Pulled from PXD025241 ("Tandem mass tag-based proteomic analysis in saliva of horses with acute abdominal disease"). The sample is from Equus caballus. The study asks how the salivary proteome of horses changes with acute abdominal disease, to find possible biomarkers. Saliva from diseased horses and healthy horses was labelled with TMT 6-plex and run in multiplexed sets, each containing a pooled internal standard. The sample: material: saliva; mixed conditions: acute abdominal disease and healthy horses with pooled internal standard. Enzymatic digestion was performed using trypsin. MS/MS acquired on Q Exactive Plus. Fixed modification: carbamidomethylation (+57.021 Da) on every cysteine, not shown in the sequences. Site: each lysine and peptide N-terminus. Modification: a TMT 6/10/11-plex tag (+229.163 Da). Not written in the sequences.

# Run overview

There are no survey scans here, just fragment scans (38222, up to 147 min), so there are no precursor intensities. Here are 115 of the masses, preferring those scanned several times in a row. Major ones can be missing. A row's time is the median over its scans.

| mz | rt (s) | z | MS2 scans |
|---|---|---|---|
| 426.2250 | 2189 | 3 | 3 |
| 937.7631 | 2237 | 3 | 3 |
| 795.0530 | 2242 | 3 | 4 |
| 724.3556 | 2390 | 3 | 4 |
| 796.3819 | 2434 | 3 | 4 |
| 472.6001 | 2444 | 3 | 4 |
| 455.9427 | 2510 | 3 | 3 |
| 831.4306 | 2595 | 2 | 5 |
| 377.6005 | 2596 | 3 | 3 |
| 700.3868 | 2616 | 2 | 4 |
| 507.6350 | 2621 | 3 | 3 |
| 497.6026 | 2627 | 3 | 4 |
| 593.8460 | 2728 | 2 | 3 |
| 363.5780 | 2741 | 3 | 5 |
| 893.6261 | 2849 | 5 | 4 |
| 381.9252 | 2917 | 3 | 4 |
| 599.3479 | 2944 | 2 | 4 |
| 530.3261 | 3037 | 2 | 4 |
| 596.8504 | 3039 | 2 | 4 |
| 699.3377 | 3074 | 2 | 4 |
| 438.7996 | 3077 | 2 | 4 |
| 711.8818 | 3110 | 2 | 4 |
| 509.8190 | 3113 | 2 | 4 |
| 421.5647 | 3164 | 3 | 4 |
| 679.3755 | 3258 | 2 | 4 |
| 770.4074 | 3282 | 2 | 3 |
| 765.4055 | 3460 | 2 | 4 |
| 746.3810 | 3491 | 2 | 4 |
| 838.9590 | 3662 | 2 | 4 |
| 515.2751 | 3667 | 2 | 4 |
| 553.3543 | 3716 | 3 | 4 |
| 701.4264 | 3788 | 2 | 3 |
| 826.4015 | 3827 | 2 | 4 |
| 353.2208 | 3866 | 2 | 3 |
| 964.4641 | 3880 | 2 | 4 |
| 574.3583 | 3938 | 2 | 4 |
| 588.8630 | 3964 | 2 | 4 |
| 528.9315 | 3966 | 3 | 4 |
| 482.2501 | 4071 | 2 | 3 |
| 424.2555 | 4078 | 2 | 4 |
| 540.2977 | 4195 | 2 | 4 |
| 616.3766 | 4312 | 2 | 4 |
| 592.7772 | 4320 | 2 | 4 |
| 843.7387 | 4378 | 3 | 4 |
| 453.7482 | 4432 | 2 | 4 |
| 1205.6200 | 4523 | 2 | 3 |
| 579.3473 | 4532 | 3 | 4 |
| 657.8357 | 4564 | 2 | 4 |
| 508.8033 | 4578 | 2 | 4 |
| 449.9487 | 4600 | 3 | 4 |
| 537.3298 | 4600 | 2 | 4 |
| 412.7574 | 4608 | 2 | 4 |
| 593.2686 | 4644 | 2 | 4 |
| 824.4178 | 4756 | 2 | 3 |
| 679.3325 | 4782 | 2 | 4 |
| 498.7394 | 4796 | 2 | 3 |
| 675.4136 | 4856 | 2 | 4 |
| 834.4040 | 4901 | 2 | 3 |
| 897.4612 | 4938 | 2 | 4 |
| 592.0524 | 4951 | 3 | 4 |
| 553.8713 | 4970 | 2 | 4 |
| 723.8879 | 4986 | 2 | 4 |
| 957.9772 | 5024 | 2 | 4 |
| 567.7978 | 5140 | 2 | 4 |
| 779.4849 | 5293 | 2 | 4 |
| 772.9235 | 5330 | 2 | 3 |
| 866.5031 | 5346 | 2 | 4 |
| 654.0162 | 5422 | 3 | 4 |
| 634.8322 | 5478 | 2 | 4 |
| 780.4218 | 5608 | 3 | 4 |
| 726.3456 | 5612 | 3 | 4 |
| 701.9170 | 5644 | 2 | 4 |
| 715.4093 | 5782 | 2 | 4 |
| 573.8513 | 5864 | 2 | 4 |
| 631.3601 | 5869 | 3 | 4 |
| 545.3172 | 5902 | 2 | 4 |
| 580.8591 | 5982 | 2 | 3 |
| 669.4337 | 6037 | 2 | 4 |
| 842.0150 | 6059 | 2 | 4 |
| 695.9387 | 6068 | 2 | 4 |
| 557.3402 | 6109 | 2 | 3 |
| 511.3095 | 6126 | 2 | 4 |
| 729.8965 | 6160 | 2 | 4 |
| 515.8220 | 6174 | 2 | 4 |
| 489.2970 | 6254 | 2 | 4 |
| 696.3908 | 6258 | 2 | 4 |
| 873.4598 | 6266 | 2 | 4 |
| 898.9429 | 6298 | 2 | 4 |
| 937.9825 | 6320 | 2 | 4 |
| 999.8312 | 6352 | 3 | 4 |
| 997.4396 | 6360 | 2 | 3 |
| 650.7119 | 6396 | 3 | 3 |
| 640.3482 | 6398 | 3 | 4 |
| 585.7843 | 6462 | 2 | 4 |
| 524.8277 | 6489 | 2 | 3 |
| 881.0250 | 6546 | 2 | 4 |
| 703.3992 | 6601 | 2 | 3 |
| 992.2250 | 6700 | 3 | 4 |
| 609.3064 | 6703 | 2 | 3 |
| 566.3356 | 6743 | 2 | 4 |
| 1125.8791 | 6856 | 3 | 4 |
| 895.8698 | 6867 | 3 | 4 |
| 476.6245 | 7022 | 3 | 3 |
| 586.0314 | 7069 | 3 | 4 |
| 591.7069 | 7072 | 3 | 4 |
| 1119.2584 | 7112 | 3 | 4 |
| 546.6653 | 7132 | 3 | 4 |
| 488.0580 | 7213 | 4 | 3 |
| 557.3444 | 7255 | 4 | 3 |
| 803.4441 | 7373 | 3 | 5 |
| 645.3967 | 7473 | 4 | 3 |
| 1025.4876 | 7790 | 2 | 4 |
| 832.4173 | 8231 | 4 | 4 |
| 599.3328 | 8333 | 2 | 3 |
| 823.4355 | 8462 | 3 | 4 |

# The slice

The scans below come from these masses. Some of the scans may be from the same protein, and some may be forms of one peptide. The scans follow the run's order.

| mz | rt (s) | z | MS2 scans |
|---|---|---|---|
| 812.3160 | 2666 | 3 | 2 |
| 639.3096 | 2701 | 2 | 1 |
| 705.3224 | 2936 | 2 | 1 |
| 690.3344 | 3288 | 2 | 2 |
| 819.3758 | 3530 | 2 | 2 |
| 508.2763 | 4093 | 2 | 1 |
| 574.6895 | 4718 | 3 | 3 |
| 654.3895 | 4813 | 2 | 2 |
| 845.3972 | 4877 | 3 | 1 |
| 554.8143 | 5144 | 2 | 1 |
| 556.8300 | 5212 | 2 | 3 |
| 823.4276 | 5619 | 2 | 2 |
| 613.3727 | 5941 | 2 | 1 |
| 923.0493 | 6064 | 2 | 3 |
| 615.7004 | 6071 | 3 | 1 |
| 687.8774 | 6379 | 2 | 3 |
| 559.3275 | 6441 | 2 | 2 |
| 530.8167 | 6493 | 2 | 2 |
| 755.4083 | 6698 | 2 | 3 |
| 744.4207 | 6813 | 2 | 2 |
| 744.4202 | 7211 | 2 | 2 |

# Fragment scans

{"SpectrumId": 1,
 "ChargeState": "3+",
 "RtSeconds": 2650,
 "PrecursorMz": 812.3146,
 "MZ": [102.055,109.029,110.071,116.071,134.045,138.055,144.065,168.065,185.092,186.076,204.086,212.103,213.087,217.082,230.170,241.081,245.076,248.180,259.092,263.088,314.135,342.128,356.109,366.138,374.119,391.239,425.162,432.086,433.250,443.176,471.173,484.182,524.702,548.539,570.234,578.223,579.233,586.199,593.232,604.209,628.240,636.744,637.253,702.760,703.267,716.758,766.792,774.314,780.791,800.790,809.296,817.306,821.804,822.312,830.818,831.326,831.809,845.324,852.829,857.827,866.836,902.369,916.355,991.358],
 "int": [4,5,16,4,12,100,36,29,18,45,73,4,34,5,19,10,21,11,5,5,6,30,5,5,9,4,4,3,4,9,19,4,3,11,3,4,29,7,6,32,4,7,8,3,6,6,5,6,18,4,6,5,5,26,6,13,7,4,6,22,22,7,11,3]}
Potential peptides:
1. CCSHGCGHSCQTAVPDEED | confident, 99%
Protein: WAP domain-containing protein (LOC102148710, A0A3Q2KWM2)
Annotation:
ion	m/z
y5	604.209
PDE internal	342.128
b12-H2O++	822.312
b13++	866.836
b13-H2O++	857.827
y2-H2O	245.076
intact tag	230.170
PDEE internal	471.173
b11++	780.791
immonium H	110.071
b12++	831.326
y1	134.045
b14++	916.355
y3-H2O	374.119
b3	637.253
b9++	636.744
y5-H2O	586.199
b8++	593.232
b10++	716.758
y6	703.267
b4	774.314
y2	263.088
immonium E	102.055
b6	991.358
b7++	524.702

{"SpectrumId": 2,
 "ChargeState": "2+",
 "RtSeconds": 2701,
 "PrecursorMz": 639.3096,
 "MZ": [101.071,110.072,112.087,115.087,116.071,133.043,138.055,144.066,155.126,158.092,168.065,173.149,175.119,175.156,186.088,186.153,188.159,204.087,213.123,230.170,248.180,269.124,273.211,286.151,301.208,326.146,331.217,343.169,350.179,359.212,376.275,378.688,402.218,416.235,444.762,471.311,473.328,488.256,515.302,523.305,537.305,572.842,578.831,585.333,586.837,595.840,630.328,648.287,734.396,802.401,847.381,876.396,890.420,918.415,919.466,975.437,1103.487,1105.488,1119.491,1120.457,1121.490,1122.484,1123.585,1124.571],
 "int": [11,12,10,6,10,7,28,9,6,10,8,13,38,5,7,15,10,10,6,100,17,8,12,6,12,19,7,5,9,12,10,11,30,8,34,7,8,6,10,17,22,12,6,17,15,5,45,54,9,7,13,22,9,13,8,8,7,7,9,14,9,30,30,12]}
Potential peptides:
1. GDLDCGAGQR | confident, 99%
Protein: WAP domain-containing protein (LOC102148710, A0A3Q2KWM2)
Annotation:
ion	m/z
intact tag	230.170
y6	648.287
b4	630.328
y1	175.119
b2	402.218
y8	876.396
b6	847.381
b7	918.415
immonium Q	101.071
immonium R-NH3	112.087
y1-NH3	158.092
b3	515.302
a7	890.420
b8	975.437
GAG internal	186.088
immonium C(cam)	133.043
b9	1103.487
y5	488.256
y2-NH3	286.151
y3-NH3	343.169

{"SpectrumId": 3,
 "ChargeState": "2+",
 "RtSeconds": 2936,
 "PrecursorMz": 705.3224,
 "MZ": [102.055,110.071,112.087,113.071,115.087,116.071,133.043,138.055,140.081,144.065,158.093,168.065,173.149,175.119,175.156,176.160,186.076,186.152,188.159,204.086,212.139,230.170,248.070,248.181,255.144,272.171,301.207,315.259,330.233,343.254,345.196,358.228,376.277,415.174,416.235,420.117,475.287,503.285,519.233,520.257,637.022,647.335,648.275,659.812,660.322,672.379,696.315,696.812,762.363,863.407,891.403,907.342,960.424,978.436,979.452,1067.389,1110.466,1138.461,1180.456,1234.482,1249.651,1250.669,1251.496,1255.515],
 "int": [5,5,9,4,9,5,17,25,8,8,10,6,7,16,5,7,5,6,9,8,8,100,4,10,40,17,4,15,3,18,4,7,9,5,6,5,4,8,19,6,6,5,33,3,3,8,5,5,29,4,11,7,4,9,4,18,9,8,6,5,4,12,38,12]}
Potential peptides:
1. LCSGDESCPR | confident, 99%
Protein: WAP domain-containing protein (LOC102148710, A0A3Q2KWM2)
Annotation:
ion	m/z
intact tag	230.170
y2-NH3	255.144
y5	648.275
b5	762.363
y4	519.233
b1	343.254
y9	1067.389
immonium C(cam)	133.043
y2	272.171
y1	175.119
a1	315.259
b6	891.403
y1-NH3	158.093
immonium R-NH3	112.087
b7	978.436
a8	1110.466
b2	503.285
b8	1138.461
y8	907.342
precursor-NH3++	696.812
precursor-H2O++	696.315
b4	647.335
immonium E	102.055
y3-NH3	415.174
CSGD internal	420.117
a6	863.407
a2	475.287
CS internal	248.070
b7-H2O	960.424

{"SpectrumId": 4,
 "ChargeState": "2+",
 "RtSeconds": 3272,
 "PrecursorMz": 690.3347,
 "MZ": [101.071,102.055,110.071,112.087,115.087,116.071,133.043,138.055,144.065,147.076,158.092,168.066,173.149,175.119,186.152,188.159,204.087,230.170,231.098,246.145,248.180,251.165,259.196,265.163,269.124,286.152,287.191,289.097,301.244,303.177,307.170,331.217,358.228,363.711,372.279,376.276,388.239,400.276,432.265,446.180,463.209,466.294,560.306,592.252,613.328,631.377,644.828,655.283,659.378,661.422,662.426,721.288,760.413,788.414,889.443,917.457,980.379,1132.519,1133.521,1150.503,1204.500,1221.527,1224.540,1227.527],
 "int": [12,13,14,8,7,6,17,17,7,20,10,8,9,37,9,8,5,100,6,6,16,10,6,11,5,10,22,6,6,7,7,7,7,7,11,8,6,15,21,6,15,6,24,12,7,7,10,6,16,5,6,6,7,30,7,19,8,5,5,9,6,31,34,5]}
Potential peptides:
1. GICVEECQR | confident, 99%
Protein: WAP domain-containing protein (LOC102148710, A0A3Q2KWM2)
Annotation:
ion	m/z
intact tag	230.170
y1	175.119
b5	788.414
b3	560.306
b1	287.191
b6	917.457
immonium C(cam)	133.043
b4	659.378
y3	463.209
b2	400.276
immonium E	102.055
immonium Q	101.071
y4	592.252
a2	372.279
y2-NH3	286.152
y1-NH3	158.092
y7	980.379
immonium R-NH3	112.087
y2	303.177
a4	631.377
y5	721.288
y3-NH3	446.180
a1	259.196

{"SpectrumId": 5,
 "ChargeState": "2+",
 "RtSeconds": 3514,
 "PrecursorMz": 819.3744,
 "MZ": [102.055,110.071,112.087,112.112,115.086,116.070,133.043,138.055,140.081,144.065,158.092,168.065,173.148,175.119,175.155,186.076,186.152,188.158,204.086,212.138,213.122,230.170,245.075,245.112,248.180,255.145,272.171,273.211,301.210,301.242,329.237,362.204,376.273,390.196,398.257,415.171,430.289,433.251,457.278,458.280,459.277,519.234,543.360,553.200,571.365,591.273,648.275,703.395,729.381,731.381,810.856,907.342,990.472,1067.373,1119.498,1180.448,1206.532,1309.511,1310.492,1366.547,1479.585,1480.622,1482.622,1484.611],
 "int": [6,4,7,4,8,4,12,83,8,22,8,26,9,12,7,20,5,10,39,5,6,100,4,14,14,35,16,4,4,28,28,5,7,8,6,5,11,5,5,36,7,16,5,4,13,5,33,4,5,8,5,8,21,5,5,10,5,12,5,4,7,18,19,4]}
Relative to scan 3, this peptide measures about 228.10 Da heavier. Recurring here: that scan's y1, y2, y4, y5, y8 and y9. Moved by the same mass: scan 3's b1 to 571.365 (b3 here), b5 to 990.472 (b7 here), b7 to 1206.532 (b9 here).
Potential peptides:
1. VELCSGDESCPR | confident, 99%
Protein: WAP domain-containing protein (LOC102148710, A0A3Q2KWM2)
Annotation:
ion	m/z
intact tag	230.170
b2	458.280
y2-NH3	255.145
y5	648.275
a1	301.242
b1	329.237
b7	990.472
y4	519.234
y2	272.171
b3	571.365
y1	175.119
immonium C(cam)	133.043
y11	1309.511
a2	430.289
y1-NH3	158.092
y8	907.342
immonium R-NH3	112.087
immonium E	102.055
b9	1206.532
y9	1067.373
precursor-NH3++	810.856
y3-NH3	415.171

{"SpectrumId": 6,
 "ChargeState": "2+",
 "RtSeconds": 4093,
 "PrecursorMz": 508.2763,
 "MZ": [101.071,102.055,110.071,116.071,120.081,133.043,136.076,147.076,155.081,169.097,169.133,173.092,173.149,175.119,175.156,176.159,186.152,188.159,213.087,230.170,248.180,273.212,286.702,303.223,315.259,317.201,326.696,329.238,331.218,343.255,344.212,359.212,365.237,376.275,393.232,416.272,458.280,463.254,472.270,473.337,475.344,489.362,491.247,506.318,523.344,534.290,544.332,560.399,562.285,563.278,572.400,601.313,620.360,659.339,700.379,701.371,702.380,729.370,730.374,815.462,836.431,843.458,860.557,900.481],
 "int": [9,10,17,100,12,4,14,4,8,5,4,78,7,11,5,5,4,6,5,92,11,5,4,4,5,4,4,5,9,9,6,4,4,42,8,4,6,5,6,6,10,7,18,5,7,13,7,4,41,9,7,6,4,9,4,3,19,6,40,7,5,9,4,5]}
Potential peptides:
1. TCAPALGP | confident, 99%
Protein: WAP domain-containing protein (LOC102148710, A0A3Q2KWM2)
Annotation:
ion	m/z
y1	116.071
intact tag	230.170
y2	173.092
b3	562.285
b5	730.374
a5	702.380
b2	491.247
a3	534.290
b6	843.458
b1	331.218
b4	659.339
y2-H2O	155.081
a6	815.462
a2	463.254
b7	900.481
AP internal	169.097
immonium C(cam)	133.043
a1	303.223

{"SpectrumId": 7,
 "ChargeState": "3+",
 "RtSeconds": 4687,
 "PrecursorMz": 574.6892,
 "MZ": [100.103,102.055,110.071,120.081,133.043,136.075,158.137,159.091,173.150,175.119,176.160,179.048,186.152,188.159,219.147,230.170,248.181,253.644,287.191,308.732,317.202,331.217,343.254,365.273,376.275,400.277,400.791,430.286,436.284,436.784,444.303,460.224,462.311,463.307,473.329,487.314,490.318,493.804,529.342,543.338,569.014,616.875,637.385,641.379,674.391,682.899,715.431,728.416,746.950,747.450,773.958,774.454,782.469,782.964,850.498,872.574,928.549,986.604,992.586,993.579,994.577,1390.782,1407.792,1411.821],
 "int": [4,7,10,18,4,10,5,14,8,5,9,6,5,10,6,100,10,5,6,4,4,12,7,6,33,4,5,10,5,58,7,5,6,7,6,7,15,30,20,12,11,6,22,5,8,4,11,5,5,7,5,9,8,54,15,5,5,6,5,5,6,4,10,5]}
Potential peptides:
1. GKLDNVFNK | confident, 99%
Protein: Parotid secretory protein (Q0PMN3)
Annotation:
ion	m/z
intact tag	230.170
b4++	436.784
y1	376.275
b5++	493.804
y3	637.385
immonium F	120.081
y2	490.318
y5	850.498
b6++	543.338
precursor-NH3+++	569.014
b7++	616.875
b1	287.191
b5	986.604

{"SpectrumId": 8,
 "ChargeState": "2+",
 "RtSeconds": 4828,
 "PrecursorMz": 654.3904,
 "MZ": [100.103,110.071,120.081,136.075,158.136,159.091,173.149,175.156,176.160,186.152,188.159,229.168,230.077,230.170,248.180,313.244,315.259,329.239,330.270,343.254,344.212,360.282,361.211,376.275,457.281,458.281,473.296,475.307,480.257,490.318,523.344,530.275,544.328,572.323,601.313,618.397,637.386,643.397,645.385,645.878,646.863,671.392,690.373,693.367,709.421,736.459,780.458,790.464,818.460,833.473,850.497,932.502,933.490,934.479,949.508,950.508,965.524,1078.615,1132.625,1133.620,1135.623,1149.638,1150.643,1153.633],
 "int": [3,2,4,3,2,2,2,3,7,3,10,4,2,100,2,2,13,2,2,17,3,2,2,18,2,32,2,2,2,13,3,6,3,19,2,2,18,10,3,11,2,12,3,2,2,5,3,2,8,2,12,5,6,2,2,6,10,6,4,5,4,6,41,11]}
Compared with scan 7, this peptide measures about 414.28 Da lighter. Shared peaks include that scan's y1, y2, y3 and y5. Shifted by that mass: scan 7's b5 to 572.323 (b3 here).
Potential peptides:
1. LDNVFNK | confident, 99%
Protein: Parotid secretory protein (Q0PMN3)
Annotation:
ion	m/z
intact tag	230.170
b2	458.281
b3	572.323
y3	637.386
y1	376.275
b1	343.254
y2	490.318
a1	315.259
y5	850.497
b4	671.392
precursor-NH3++	645.878
a4	643.397
y6	965.524
b5	818.460
b6	932.502
y4	736.459
immonium F	120.081
precursor-H2O++	645.385
a3	544.328
DN internal	230.077
a5	790.464
y2-NH3	473.296
y5-NH3	833.473

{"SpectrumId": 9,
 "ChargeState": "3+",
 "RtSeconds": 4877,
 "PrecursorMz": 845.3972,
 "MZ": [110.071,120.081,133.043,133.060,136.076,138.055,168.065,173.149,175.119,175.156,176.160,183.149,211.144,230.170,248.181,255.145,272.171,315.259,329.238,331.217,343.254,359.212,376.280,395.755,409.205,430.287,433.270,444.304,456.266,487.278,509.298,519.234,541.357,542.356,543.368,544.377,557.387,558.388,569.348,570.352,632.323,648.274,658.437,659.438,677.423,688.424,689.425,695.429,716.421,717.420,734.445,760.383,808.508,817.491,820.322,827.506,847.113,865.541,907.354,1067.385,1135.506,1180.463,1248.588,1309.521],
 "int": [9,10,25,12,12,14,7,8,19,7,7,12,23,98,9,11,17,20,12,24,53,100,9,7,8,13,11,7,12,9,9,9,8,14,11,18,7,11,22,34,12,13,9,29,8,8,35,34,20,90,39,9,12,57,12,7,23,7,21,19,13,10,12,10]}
Compared with scan 5, this peptide measures about 896.44 Da heavier. Shared peaks include scan 5's y1, y2, y4, y5, y8, y9 and y11.
Potential peptides:
1. LPPGTIGTCVELCSGDESCPR | fairly confident, 90%
Protein: WAP domain-containing protein (LOC102148710, A0A3Q2KWM2)
Annotation:
ion	m/z
intact tag	230.170
b1	343.254
b5	695.429
immonium C(cam)	133.043
y8	907.354
a1	315.259
y9	1067.385
y1	175.119
y2	272.171
y5	648.274
y7	820.322
b6	808.508
y2-NH3	255.145
y11	1309.521
y10	1180.463
y4	519.234
b5-H2O	677.423
b7	865.541

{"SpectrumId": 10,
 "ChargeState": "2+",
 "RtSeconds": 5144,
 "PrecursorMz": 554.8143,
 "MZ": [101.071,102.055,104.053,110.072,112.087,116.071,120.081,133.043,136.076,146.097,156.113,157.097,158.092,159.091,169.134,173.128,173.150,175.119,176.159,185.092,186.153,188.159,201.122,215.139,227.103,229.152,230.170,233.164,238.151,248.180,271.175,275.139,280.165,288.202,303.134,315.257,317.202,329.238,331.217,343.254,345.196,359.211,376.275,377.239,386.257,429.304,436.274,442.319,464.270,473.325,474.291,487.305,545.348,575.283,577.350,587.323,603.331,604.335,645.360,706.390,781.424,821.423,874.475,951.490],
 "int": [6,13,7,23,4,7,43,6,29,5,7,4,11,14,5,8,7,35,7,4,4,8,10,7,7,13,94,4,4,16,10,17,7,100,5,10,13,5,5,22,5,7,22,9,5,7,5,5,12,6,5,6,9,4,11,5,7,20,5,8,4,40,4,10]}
Potential peptides:
1. SFLEDLR | confident, 98%
Protein: Parotid secretory protein (Q0PMN3)
Annotation:
ion	m/z
y2	288.202
intact tag	230.170
immonium F	120.081
b5	821.423
y1	175.119
immonium E	102.055
b1	317.202
b2	464.270
b3	577.350
y1-NH3	158.092
y2-NH3	271.175
b4	706.390
a2	436.274
y5	645.360
immonium R-NH3	112.087

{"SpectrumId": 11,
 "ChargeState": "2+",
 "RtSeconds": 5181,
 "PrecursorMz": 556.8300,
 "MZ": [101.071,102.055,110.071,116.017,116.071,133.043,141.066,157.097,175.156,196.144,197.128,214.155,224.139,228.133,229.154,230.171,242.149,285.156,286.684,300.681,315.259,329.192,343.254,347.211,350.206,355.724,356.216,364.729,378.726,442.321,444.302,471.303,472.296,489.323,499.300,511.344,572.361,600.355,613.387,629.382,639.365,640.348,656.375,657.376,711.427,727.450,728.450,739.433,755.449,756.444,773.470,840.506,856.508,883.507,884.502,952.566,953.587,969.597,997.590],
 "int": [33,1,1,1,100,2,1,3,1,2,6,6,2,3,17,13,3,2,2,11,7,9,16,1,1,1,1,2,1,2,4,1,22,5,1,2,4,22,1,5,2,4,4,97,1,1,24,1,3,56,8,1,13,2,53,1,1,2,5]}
Potential peptides:
1. LEQGVQLP | confident, 99%
Protein: a variant or close relative of Parotid secretory protein (Q0PMN3)
Annotation:
ion	m/z
y1	116.071
b4	657.376
b5	756.444
b6	884.502
immonium Q	101.071
a5	728.450
b2	472.296
b3	600.355
y2	229.154
b1	343.254
intact tag	230.171
a6	856.508
a1	315.259
QL-CO internal	214.155
b7	997.590
a4	629.382
a3	572.361
b4-NH3	640.348
a2	444.302
QL internal	242.149
GV internal	157.097
VQ internal	228.133
a7	969.597
b4-H2O	639.365
QGV internal	285.156
immonium E	102.055

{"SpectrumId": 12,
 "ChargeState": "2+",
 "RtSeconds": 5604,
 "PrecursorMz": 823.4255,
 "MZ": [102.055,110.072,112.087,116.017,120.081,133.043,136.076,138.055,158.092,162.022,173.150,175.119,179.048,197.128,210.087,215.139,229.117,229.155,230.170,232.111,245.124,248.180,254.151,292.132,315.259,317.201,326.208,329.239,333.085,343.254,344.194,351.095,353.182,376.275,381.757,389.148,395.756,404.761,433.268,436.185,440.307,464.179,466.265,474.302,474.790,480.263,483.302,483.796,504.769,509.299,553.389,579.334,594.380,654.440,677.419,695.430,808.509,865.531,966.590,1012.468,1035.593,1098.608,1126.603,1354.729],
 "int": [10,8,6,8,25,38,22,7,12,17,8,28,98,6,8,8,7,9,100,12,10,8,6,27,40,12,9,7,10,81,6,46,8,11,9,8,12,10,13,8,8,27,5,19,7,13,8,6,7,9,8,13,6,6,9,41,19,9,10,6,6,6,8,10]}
Compared with scan 9, this peptide measures about 888.33 Da lighter. The peaks in common include that scan's b1, b5, b6 and b7. Moved by the same mass: that scan's y9 to 179.048 (y1 here), y10 to 292.132 (y2 here).
Potential peptides:
1. LPPGTIGTCVELC | confident, 99%
Protein: WAP domain-containing protein (LOC102148710, A0A3Q2KWM2)
Annotation:
ion	m/z
intact tag	230.170
y1	179.048
b1	343.254
b5	695.430
a1	315.259
immonium C(cam)	133.043
y2	292.132
b6	808.509
b11	1354.729
b8	966.590
immonium E	102.055
b7	865.531
b5-H2O	677.419
PPGT internal	353.182
CVE internal	389.148
b2	440.307
b9	1126.603
b4	594.380
PPGTI internal	466.265

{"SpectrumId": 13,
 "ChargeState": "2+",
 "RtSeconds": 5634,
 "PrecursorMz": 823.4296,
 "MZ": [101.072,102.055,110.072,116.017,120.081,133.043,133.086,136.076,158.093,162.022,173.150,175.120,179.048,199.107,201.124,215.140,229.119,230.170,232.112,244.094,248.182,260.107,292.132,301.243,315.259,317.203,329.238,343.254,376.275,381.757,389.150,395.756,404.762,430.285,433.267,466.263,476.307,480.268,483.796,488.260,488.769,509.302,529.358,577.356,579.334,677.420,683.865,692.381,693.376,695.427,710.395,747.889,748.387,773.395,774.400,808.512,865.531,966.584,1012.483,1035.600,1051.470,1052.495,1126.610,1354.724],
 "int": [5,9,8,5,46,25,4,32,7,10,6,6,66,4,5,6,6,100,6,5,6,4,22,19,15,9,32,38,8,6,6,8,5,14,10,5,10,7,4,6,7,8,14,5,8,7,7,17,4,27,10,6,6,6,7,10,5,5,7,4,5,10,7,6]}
Same precursor as scan 12. The peaks in common include that scan's b5, b6, b7, b8, b9, b11, y1 and y2.
Potential peptides:
1. LPPGTIGTCVELC | confident, 99%
Protein: WAP domain-containing protein (LOC102148710, A0A3Q2KWM2)
Annotation:
ion	m/z
intact tag	230.170
y1	179.048
b1	343.254
b5	695.427
immonium C(cam)	133.043
y2	292.132
a1	315.259
b6	808.512
immonium E	102.055
b9	1126.610
b5-H2O	677.420
b11	1354.724
CVE internal	389.150
b7	865.531
b8	966.584
PPGTI internal	466.263

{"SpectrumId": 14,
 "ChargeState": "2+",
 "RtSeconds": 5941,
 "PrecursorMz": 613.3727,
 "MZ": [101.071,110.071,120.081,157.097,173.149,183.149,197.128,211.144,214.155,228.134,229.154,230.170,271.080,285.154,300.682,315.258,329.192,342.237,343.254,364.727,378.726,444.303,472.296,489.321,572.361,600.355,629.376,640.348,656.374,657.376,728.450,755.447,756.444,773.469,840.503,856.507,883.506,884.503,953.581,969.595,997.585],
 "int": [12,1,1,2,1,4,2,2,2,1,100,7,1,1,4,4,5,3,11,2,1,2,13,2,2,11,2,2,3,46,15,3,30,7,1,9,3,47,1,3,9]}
Compared with scan 11, this peptide measures about 113.09 Da heavier. The peaks in common include scan 11's b1, b2, b3, b4, b5, b6 and b7. Shifted by that mass: that scan's y1 to 229.154 (y2 here), y2 to 342.237 (y3 here).
Potential peptides:
1. LEQGVQLPL | confident, 99%
Protein: a variant or close relative of Parotid secretory protein (Q0PMN3)
Annotation:
ion	m/z
y2	229.154
b6	884.503
b4	657.376
b5	756.444
a5	728.450
b2	472.296
immonium Q	101.071
b3	600.355
b1	343.254
b7	997.585
a6	856.507
intact tag	230.170
a1	315.258
a7	969.595
y3	342.237
a3	572.361
y2-H2O	211.144
a2	444.303
a4	629.376
GV internal	157.097
b4-NH3	640.348
VQ internal	228.134
QGV internal	285.154

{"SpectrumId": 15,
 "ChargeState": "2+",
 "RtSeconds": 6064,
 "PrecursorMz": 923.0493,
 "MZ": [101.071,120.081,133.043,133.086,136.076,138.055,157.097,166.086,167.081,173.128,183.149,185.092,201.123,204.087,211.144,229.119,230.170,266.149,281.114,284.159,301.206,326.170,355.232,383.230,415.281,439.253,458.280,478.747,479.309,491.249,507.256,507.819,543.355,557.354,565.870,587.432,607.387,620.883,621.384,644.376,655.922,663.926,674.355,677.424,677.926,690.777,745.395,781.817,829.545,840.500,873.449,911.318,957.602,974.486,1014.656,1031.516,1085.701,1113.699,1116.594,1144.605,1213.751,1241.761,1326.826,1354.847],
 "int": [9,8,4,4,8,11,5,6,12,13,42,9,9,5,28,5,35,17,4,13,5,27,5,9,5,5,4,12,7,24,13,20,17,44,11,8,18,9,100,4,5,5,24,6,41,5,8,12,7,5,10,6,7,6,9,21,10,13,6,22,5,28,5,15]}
Potential peptides:
1. KLEQGVQLPLDF | confident, 99%
Protein: a variant or close relative of Parotid secretory protein (Q0PMN3)
Annotation:
ion	m/z
b7++	621.384
b6++	557.354
b8++	677.926
intact tag	230.170
b7	1241.761
PLD internal	326.170
y4	491.249
b8	1354.847
b6	1113.699
a6	1085.701
immonium Q	101.071
b1	587.432
immonium F	120.081
b4	957.602
b3	829.545
y1	166.086
b11++	840.500
LPLD internal	439.253
y2	281.114

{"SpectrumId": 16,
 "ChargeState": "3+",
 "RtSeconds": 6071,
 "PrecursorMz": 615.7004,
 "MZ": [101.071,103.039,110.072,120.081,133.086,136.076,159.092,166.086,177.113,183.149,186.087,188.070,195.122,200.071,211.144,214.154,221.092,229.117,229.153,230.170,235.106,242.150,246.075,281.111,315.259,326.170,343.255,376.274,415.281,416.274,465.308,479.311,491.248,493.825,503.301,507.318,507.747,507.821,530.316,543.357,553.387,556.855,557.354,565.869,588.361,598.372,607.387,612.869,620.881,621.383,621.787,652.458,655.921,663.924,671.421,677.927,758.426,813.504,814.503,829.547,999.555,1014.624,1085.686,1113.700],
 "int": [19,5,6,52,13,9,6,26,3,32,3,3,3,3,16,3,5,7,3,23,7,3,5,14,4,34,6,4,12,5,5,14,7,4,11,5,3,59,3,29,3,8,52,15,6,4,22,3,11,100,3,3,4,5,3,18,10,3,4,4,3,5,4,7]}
The same neutral mass as scan 15, at another charge and at about the same time. Shared peaks include that scan's b3, b6, b6++, b7++, b8++, y1, y2 and y4.
Potential peptides:
1. KLEQGVQLPLDF | confident, 99%
Protein: a variant or close relative of Parotid secretory protein (Q0PMN3)
Annotation:
ion	m/z
b7++	621.383
b5++	507.821
immonium F	120.081
b6++	557.354
PLD internal	326.170
LP-CO internal	183.149
y1	166.086
intact tag	230.170
immonium Q	101.071
b8++	677.927
LP internal	211.144
b4++	479.311
y2	281.111
b3++	415.281
b6	1113.700
y4	491.248
LD internal	229.117
b5	1014.624
b3	829.547
b7-NH3++	612.869
QG internal	186.087
QL internal	242.150
QL-CO internal	214.154

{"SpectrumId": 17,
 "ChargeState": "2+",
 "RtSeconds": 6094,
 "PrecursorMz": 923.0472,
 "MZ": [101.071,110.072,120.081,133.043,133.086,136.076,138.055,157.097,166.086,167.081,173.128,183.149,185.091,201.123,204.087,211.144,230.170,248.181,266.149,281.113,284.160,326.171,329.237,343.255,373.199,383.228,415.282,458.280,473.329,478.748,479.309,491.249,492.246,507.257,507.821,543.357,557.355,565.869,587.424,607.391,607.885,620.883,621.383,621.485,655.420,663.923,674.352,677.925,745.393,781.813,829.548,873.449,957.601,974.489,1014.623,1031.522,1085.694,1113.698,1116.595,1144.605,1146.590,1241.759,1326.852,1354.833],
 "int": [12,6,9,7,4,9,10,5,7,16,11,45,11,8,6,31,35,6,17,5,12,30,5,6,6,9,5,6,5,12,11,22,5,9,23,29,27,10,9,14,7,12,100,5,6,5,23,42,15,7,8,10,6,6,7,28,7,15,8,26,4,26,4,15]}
The same neutral mass as scan 16, in a different charge state and at about the same time. Shared peaks include that scan's b5, b6, b6++, b7++, b8++, y1, y2 and y4.
Potential peptides:
1. KLEQGVQLPLDF | confident, 99%
Protein: a variant or close relative of Parotid secretory protein (Q0PMN3)
Annotation:
ion	m/z
b7++	621.383
b8++	677.925
intact tag	230.170
PLD internal	326.171
b6++	557.355
b7	1241.759
y4	491.249
b8	1354.833
b6	1113.698
immonium Q	101.071
b1	587.424
immonium F	120.081
b3	829.548
b5	1014.623
y1	166.086
b4	957.601
y2	281.113
a8	1326.852

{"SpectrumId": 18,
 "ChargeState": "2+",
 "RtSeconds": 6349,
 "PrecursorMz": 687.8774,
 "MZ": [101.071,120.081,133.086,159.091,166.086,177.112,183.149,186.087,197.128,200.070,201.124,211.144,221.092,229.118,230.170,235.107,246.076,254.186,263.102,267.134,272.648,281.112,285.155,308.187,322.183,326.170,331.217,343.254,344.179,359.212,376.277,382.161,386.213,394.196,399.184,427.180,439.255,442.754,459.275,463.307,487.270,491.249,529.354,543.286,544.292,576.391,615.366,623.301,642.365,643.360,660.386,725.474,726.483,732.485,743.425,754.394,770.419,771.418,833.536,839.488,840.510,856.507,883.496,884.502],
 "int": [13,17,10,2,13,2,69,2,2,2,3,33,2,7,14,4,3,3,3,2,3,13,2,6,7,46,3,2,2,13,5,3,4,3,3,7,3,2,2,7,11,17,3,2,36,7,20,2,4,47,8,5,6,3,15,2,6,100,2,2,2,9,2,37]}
Compared with scan 16, the neutral mass is about 470.34 Da lighter. Recurring here: that scan's y1, y2 and y4. Moved by the same mass: that scan's b3 to 359.212 (b1 here), b5 to 544.292 (b3 here), b6 to 643.360 (b4 here).
Potential peptides:
1. EQGVQLPLDF | confident, 99%
Protein: a variant or close relative of Parotid secretory protein (Q0PMN3)
Annotation:
ion	m/z
b5	771.418
LP-CO internal	183.149
b4	643.360
PLD internal	326.170
b6	884.502
b3	544.292
LP internal	211.144
a4	615.366
y4	491.249
immonium F	120.081
a5	743.425
intact tag	230.170
immonium Q	101.071
y1	166.086
b1	359.212
y2	281.112
b2	487.270
a6	856.507
LD internal	229.118
a1	331.217
LPLD internal	439.255
y3	394.196
y2-H2O	263.102
LD-CO internal	201.124
QG internal	186.087
QGV internal	285.155
a2	459.275
b5-NH3	754.394

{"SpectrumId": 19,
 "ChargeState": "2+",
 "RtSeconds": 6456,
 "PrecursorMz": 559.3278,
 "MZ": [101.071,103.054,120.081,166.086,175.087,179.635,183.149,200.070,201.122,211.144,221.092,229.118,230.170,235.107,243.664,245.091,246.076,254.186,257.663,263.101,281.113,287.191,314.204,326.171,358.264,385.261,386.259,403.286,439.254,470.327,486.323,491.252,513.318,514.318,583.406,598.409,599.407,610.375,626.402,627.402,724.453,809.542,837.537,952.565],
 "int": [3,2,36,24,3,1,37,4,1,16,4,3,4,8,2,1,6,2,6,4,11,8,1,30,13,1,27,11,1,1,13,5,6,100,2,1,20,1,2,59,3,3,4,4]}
Compared with scan 18, this peptide measures about 257.10 Da lighter. The peaks in common include scan 18's y1, y2 and y4. Shifted by that mass: that scan's b3 to 287.191 (b1 here), b4 to 386.259 (b2 here), b5 to 514.318 (b3 here), b6 to 627.402 (b4 here).
Potential peptides:
1. GVQLPLDF | confident, 99%
Protein: a variant or close relative of Parotid secretory protein (Q0PMN3)
Annotation:
ion	m/z
b3	514.318
b4	627.402
LP-CO internal	183.149
immonium F	120.081
PLD internal	326.171
b2	386.259
y1	166.086
a4	599.407
LP internal	211.144
a3	486.323
a2	358.264
y2	281.113
b1	287.191
y4	491.252
intact tag	230.170
b6	837.537
y2-H2O	263.101
b7	952.565
a6	809.542
immonium Q	101.071
b5	724.453
LD internal	229.118
LD-CO internal	201.122
b4-NH3	610.375
LPLD internal	439.254

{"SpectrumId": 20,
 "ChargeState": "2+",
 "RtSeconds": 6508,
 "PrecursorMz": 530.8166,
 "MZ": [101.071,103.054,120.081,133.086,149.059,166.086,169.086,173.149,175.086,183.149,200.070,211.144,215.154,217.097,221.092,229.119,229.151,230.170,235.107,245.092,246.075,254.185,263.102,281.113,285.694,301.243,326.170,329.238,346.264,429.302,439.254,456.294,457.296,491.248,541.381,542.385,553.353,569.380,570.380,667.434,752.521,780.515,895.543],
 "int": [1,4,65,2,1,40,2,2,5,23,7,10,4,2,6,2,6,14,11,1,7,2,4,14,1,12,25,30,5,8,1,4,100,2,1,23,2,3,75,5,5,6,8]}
Compared with scan 19, the neutral mass is about 57.02 Da lighter. The peaks in common include that scan's y1, y2 and y4. Moved by the same mass: scan 19's b2 to 329.238 (b1 here), b3 to 457.296 (b2 here), b4 to 570.380 (b3 here), b5 to 667.434 (b4 here), b6 to 780.515 (b5 here).
Potential peptides:
1. VQLPLDF | confident, 99%
Protein: a variant or close relative of Parotid secretory protein (Q0PMN3)
Annotation:
ion	m/z
b2	457.296
b3	570.380
immonium F	120.081
y1	166.086
b1	329.238
PLD internal	326.170
a3	542.385
LP-CO internal	183.149
y2	281.113
intact tag	230.170
a1	301.243
LP internal	211.144
b6	895.543
a2	429.302
b5	780.515
a5	752.521
b4	667.434
y2-H2O	263.102
y4	491.248
LD internal	229.119
b3-NH3	553.353
immonium Q	101.071
LPLD internal	439.254

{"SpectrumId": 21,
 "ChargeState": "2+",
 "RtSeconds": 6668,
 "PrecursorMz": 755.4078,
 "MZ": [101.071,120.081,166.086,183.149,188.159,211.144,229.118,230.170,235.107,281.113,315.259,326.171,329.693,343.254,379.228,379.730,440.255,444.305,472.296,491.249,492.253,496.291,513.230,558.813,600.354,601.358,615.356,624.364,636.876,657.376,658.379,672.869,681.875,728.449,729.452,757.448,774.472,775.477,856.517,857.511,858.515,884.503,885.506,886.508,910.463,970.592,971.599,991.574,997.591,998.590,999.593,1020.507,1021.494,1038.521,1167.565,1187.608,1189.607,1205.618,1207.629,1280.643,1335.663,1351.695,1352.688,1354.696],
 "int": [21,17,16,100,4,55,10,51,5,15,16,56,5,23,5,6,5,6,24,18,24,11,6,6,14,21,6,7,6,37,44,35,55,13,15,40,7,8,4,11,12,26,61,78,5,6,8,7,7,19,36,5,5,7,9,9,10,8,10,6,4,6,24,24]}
Against scan 14, this peptide measures about 284.07 Da heavier. Shared peaks include that scan's b1, b2, b3, b4, b6 and b7. Moved by the same mass: scan 14's y2 to 513.230 (y4 here).
Potential peptides:
1. LEQGVQLPLDF, carrying a sodium ion in place of a proton (+21.982 Da) at an undetermined site | fairly confident, 90%
Protein: a variant or close relative of Parotid secretory protein (Q0PMN3)
Annotation:
ion	m/z
intact tag	230.170
b4	657.376
b6	884.503
b2	472.296
b1	343.254
immonium Q	101.071
immonium F	120.081
y1	166.086
a1	315.259
b3	600.354
y10	1167.565
y9	1038.521
b7	997.591
a2	444.305
y4	513.230
y9-NH3	1021.494
y9-H2O	1020.507
y8	910.463

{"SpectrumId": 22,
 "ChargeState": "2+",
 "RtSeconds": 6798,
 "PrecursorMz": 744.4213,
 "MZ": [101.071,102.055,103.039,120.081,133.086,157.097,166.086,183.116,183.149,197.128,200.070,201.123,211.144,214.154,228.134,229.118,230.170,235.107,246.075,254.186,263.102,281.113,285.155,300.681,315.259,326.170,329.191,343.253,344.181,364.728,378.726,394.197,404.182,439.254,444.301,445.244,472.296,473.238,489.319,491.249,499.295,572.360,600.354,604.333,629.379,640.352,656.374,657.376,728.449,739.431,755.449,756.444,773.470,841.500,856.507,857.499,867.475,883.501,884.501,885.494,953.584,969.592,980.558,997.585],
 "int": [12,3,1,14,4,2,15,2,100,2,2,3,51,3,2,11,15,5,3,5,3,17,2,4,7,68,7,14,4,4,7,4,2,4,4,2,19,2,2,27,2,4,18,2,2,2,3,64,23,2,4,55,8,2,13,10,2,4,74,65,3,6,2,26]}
Compared with scan 21, the neutral mass is about 21.97 Da lighter. The peaks in common include that scan's b1, b2, b3, b4, b6, b7 and y1. Shifted by that mass: scan 21's y4 to 491.249.
Potential peptides:
1. LEQGVQLPLDF | confident, 99%
Protein: a variant or close relative of Parotid secretory protein (Q0PMN3)
Annotation:
ion	m/z
LP-CO internal	183.149
b6	884.501
PLD internal	326.170
b4	657.376
b5	756.444
LP internal	211.144
y4	491.249
b7	997.585
a5	728.449
b2	472.296
b3	600.354
y2	281.113
intact tag	230.170
y1	166.086
immonium F	120.081
b1	343.253
a6	856.507
immonium Q	101.071
LD internal	229.118
a1	315.259
a7	969.592
a3	572.360
a2	444.301
y3	394.197
LPLD internal	439.254
LD-CO internal	201.123
y2-H2O	263.102
immonium E	102.055
y5	604.333
a4	629.379
b6-NH3	867.475
b7-NH3	980.558
y4-H2O	473.238
GV internal	157.097
VQ internal	228.134
b4-NH3	640.352
QGV internal	285.155

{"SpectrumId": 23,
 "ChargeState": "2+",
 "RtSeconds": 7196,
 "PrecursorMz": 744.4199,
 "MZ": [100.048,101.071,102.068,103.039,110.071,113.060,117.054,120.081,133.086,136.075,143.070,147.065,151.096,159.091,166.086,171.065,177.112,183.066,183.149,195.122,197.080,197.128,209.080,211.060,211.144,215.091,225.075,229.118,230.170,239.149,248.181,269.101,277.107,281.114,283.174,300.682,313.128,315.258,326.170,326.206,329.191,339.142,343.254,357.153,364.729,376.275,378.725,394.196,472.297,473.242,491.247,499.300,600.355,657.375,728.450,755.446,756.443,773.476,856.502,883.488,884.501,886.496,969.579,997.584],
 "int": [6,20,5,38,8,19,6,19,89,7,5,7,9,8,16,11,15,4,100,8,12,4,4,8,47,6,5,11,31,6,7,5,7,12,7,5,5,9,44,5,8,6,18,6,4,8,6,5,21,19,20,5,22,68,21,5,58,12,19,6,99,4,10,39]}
The same precursor as scan 22, but 7 min later. Shared peaks include scan 22's b4, b5, b6, b7, y1, y2, y3 and y4.
Potential peptides:
1. LEQGVQLPLDF | confident, 99%
Protein: a variant or close relative of Parotid secretory protein (Q0PMN3)
Annotation:
ion	m/z
b6	884.501
b4	657.375
b5	756.443
PLD internal	326.170
b7	997.584
intact tag	230.170
b3	600.355
a5	728.450
b2	472.297
y4	491.247
immonium Q	101.071
immonium F	120.081
a6	856.502
y4-H2O	473.242
b1	343.254
y1	166.086
y2	281.114
a1	315.258
y3	394.196

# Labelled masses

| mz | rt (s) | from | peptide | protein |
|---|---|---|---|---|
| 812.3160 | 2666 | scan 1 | CCSHGCGHSCQTAVPDEED | WAP domain-containing protein (A0A3Q2KWM2) |
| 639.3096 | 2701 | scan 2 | GDLDCGAGQR | WAP domain-containing protein (A0A3Q2KWM2) |
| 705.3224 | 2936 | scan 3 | LCSGDESCPR | WAP domain-containing protein (A0A3Q2KWM2) |
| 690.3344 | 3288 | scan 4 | GICVEECQR | WAP domain-containing protein (A0A3Q2KWM2) |
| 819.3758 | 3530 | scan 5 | VELCSGDESCPR | WAP domain-containing protein (A0A3Q2KWM2) |
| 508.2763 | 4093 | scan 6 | TCAPALGP | WAP domain-containing protein (A0A3Q2KWM2) |
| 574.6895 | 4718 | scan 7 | GKLDNVFNK | Parotid secretory protein (Q0PMN3) |
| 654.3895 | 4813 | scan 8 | LDNVFNK | Parotid secretory protein (Q0PMN3) |
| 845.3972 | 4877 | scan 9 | LPPGTIGTCVELCSGDESCPR | WAP domain-containing protein (A0A3Q2KWM2) |
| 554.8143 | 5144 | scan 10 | SFLEDLR | Parotid secretory protein (Q0PMN3) |
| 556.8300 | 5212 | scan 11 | LEQGVQLP | a variant or close relative of Parotid secretory protein (Q0PMN3) |
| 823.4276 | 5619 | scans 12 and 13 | LPPGTIGTCVELC | WAP domain-containing protein (A0A3Q2KWM2) |
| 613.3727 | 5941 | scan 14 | LEQGVQLPL | a variant or close relative of Parotid secretory protein (Q0PMN3) |
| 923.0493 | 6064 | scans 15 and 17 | KLEQGVQLPLDF | a variant or close relative of Parotid secretory protein (Q0PMN3) |
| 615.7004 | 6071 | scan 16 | KLEQGVQLPLDF | a variant or close relative of Parotid secretory protein (Q0PMN3) |
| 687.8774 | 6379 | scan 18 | EQGVQLPLDF | a variant or close relative of Parotid secretory protein (Q0PMN3) |
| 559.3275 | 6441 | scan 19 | GVQLPLDF | a variant or close relative of Parotid secretory protein (Q0PMN3) |
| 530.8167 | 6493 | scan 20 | VQLPLDF | a variant or close relative of Parotid secretory protein (Q0PMN3) |
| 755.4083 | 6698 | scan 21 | LEQGVQLPLDF and a sodium ion in place of a proton (+21.982 Da), position not fixed by the fragments | a variant or close relative of Parotid secretory protein (Q0PMN3) |
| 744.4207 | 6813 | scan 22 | LEQGVQLPLDF | a variant or close relative of Parotid secretory protein (Q0PMN3) |
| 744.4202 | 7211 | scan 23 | LEQGVQLPLDF | a variant or close relative of Parotid secretory protein (Q0PMN3) |

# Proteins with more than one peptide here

- Scans 1, 2, 3, 4, 5, 6, 9, 12 and 13: 8 peptides of WAP domain-containing protein (LOC102148710, A0A3Q2KWM2). These scans cover residues 41-50, 59-66, 69-77, 113-133 and 137-155 of its 162 residues.
- Scans 7, 8, 10, 11, 14, 15, 16, 17, 18, 19, 20, 21, 22 and 23: 10 peptides of Parotid secretory protein (Q0PMN3) or of its close relatives.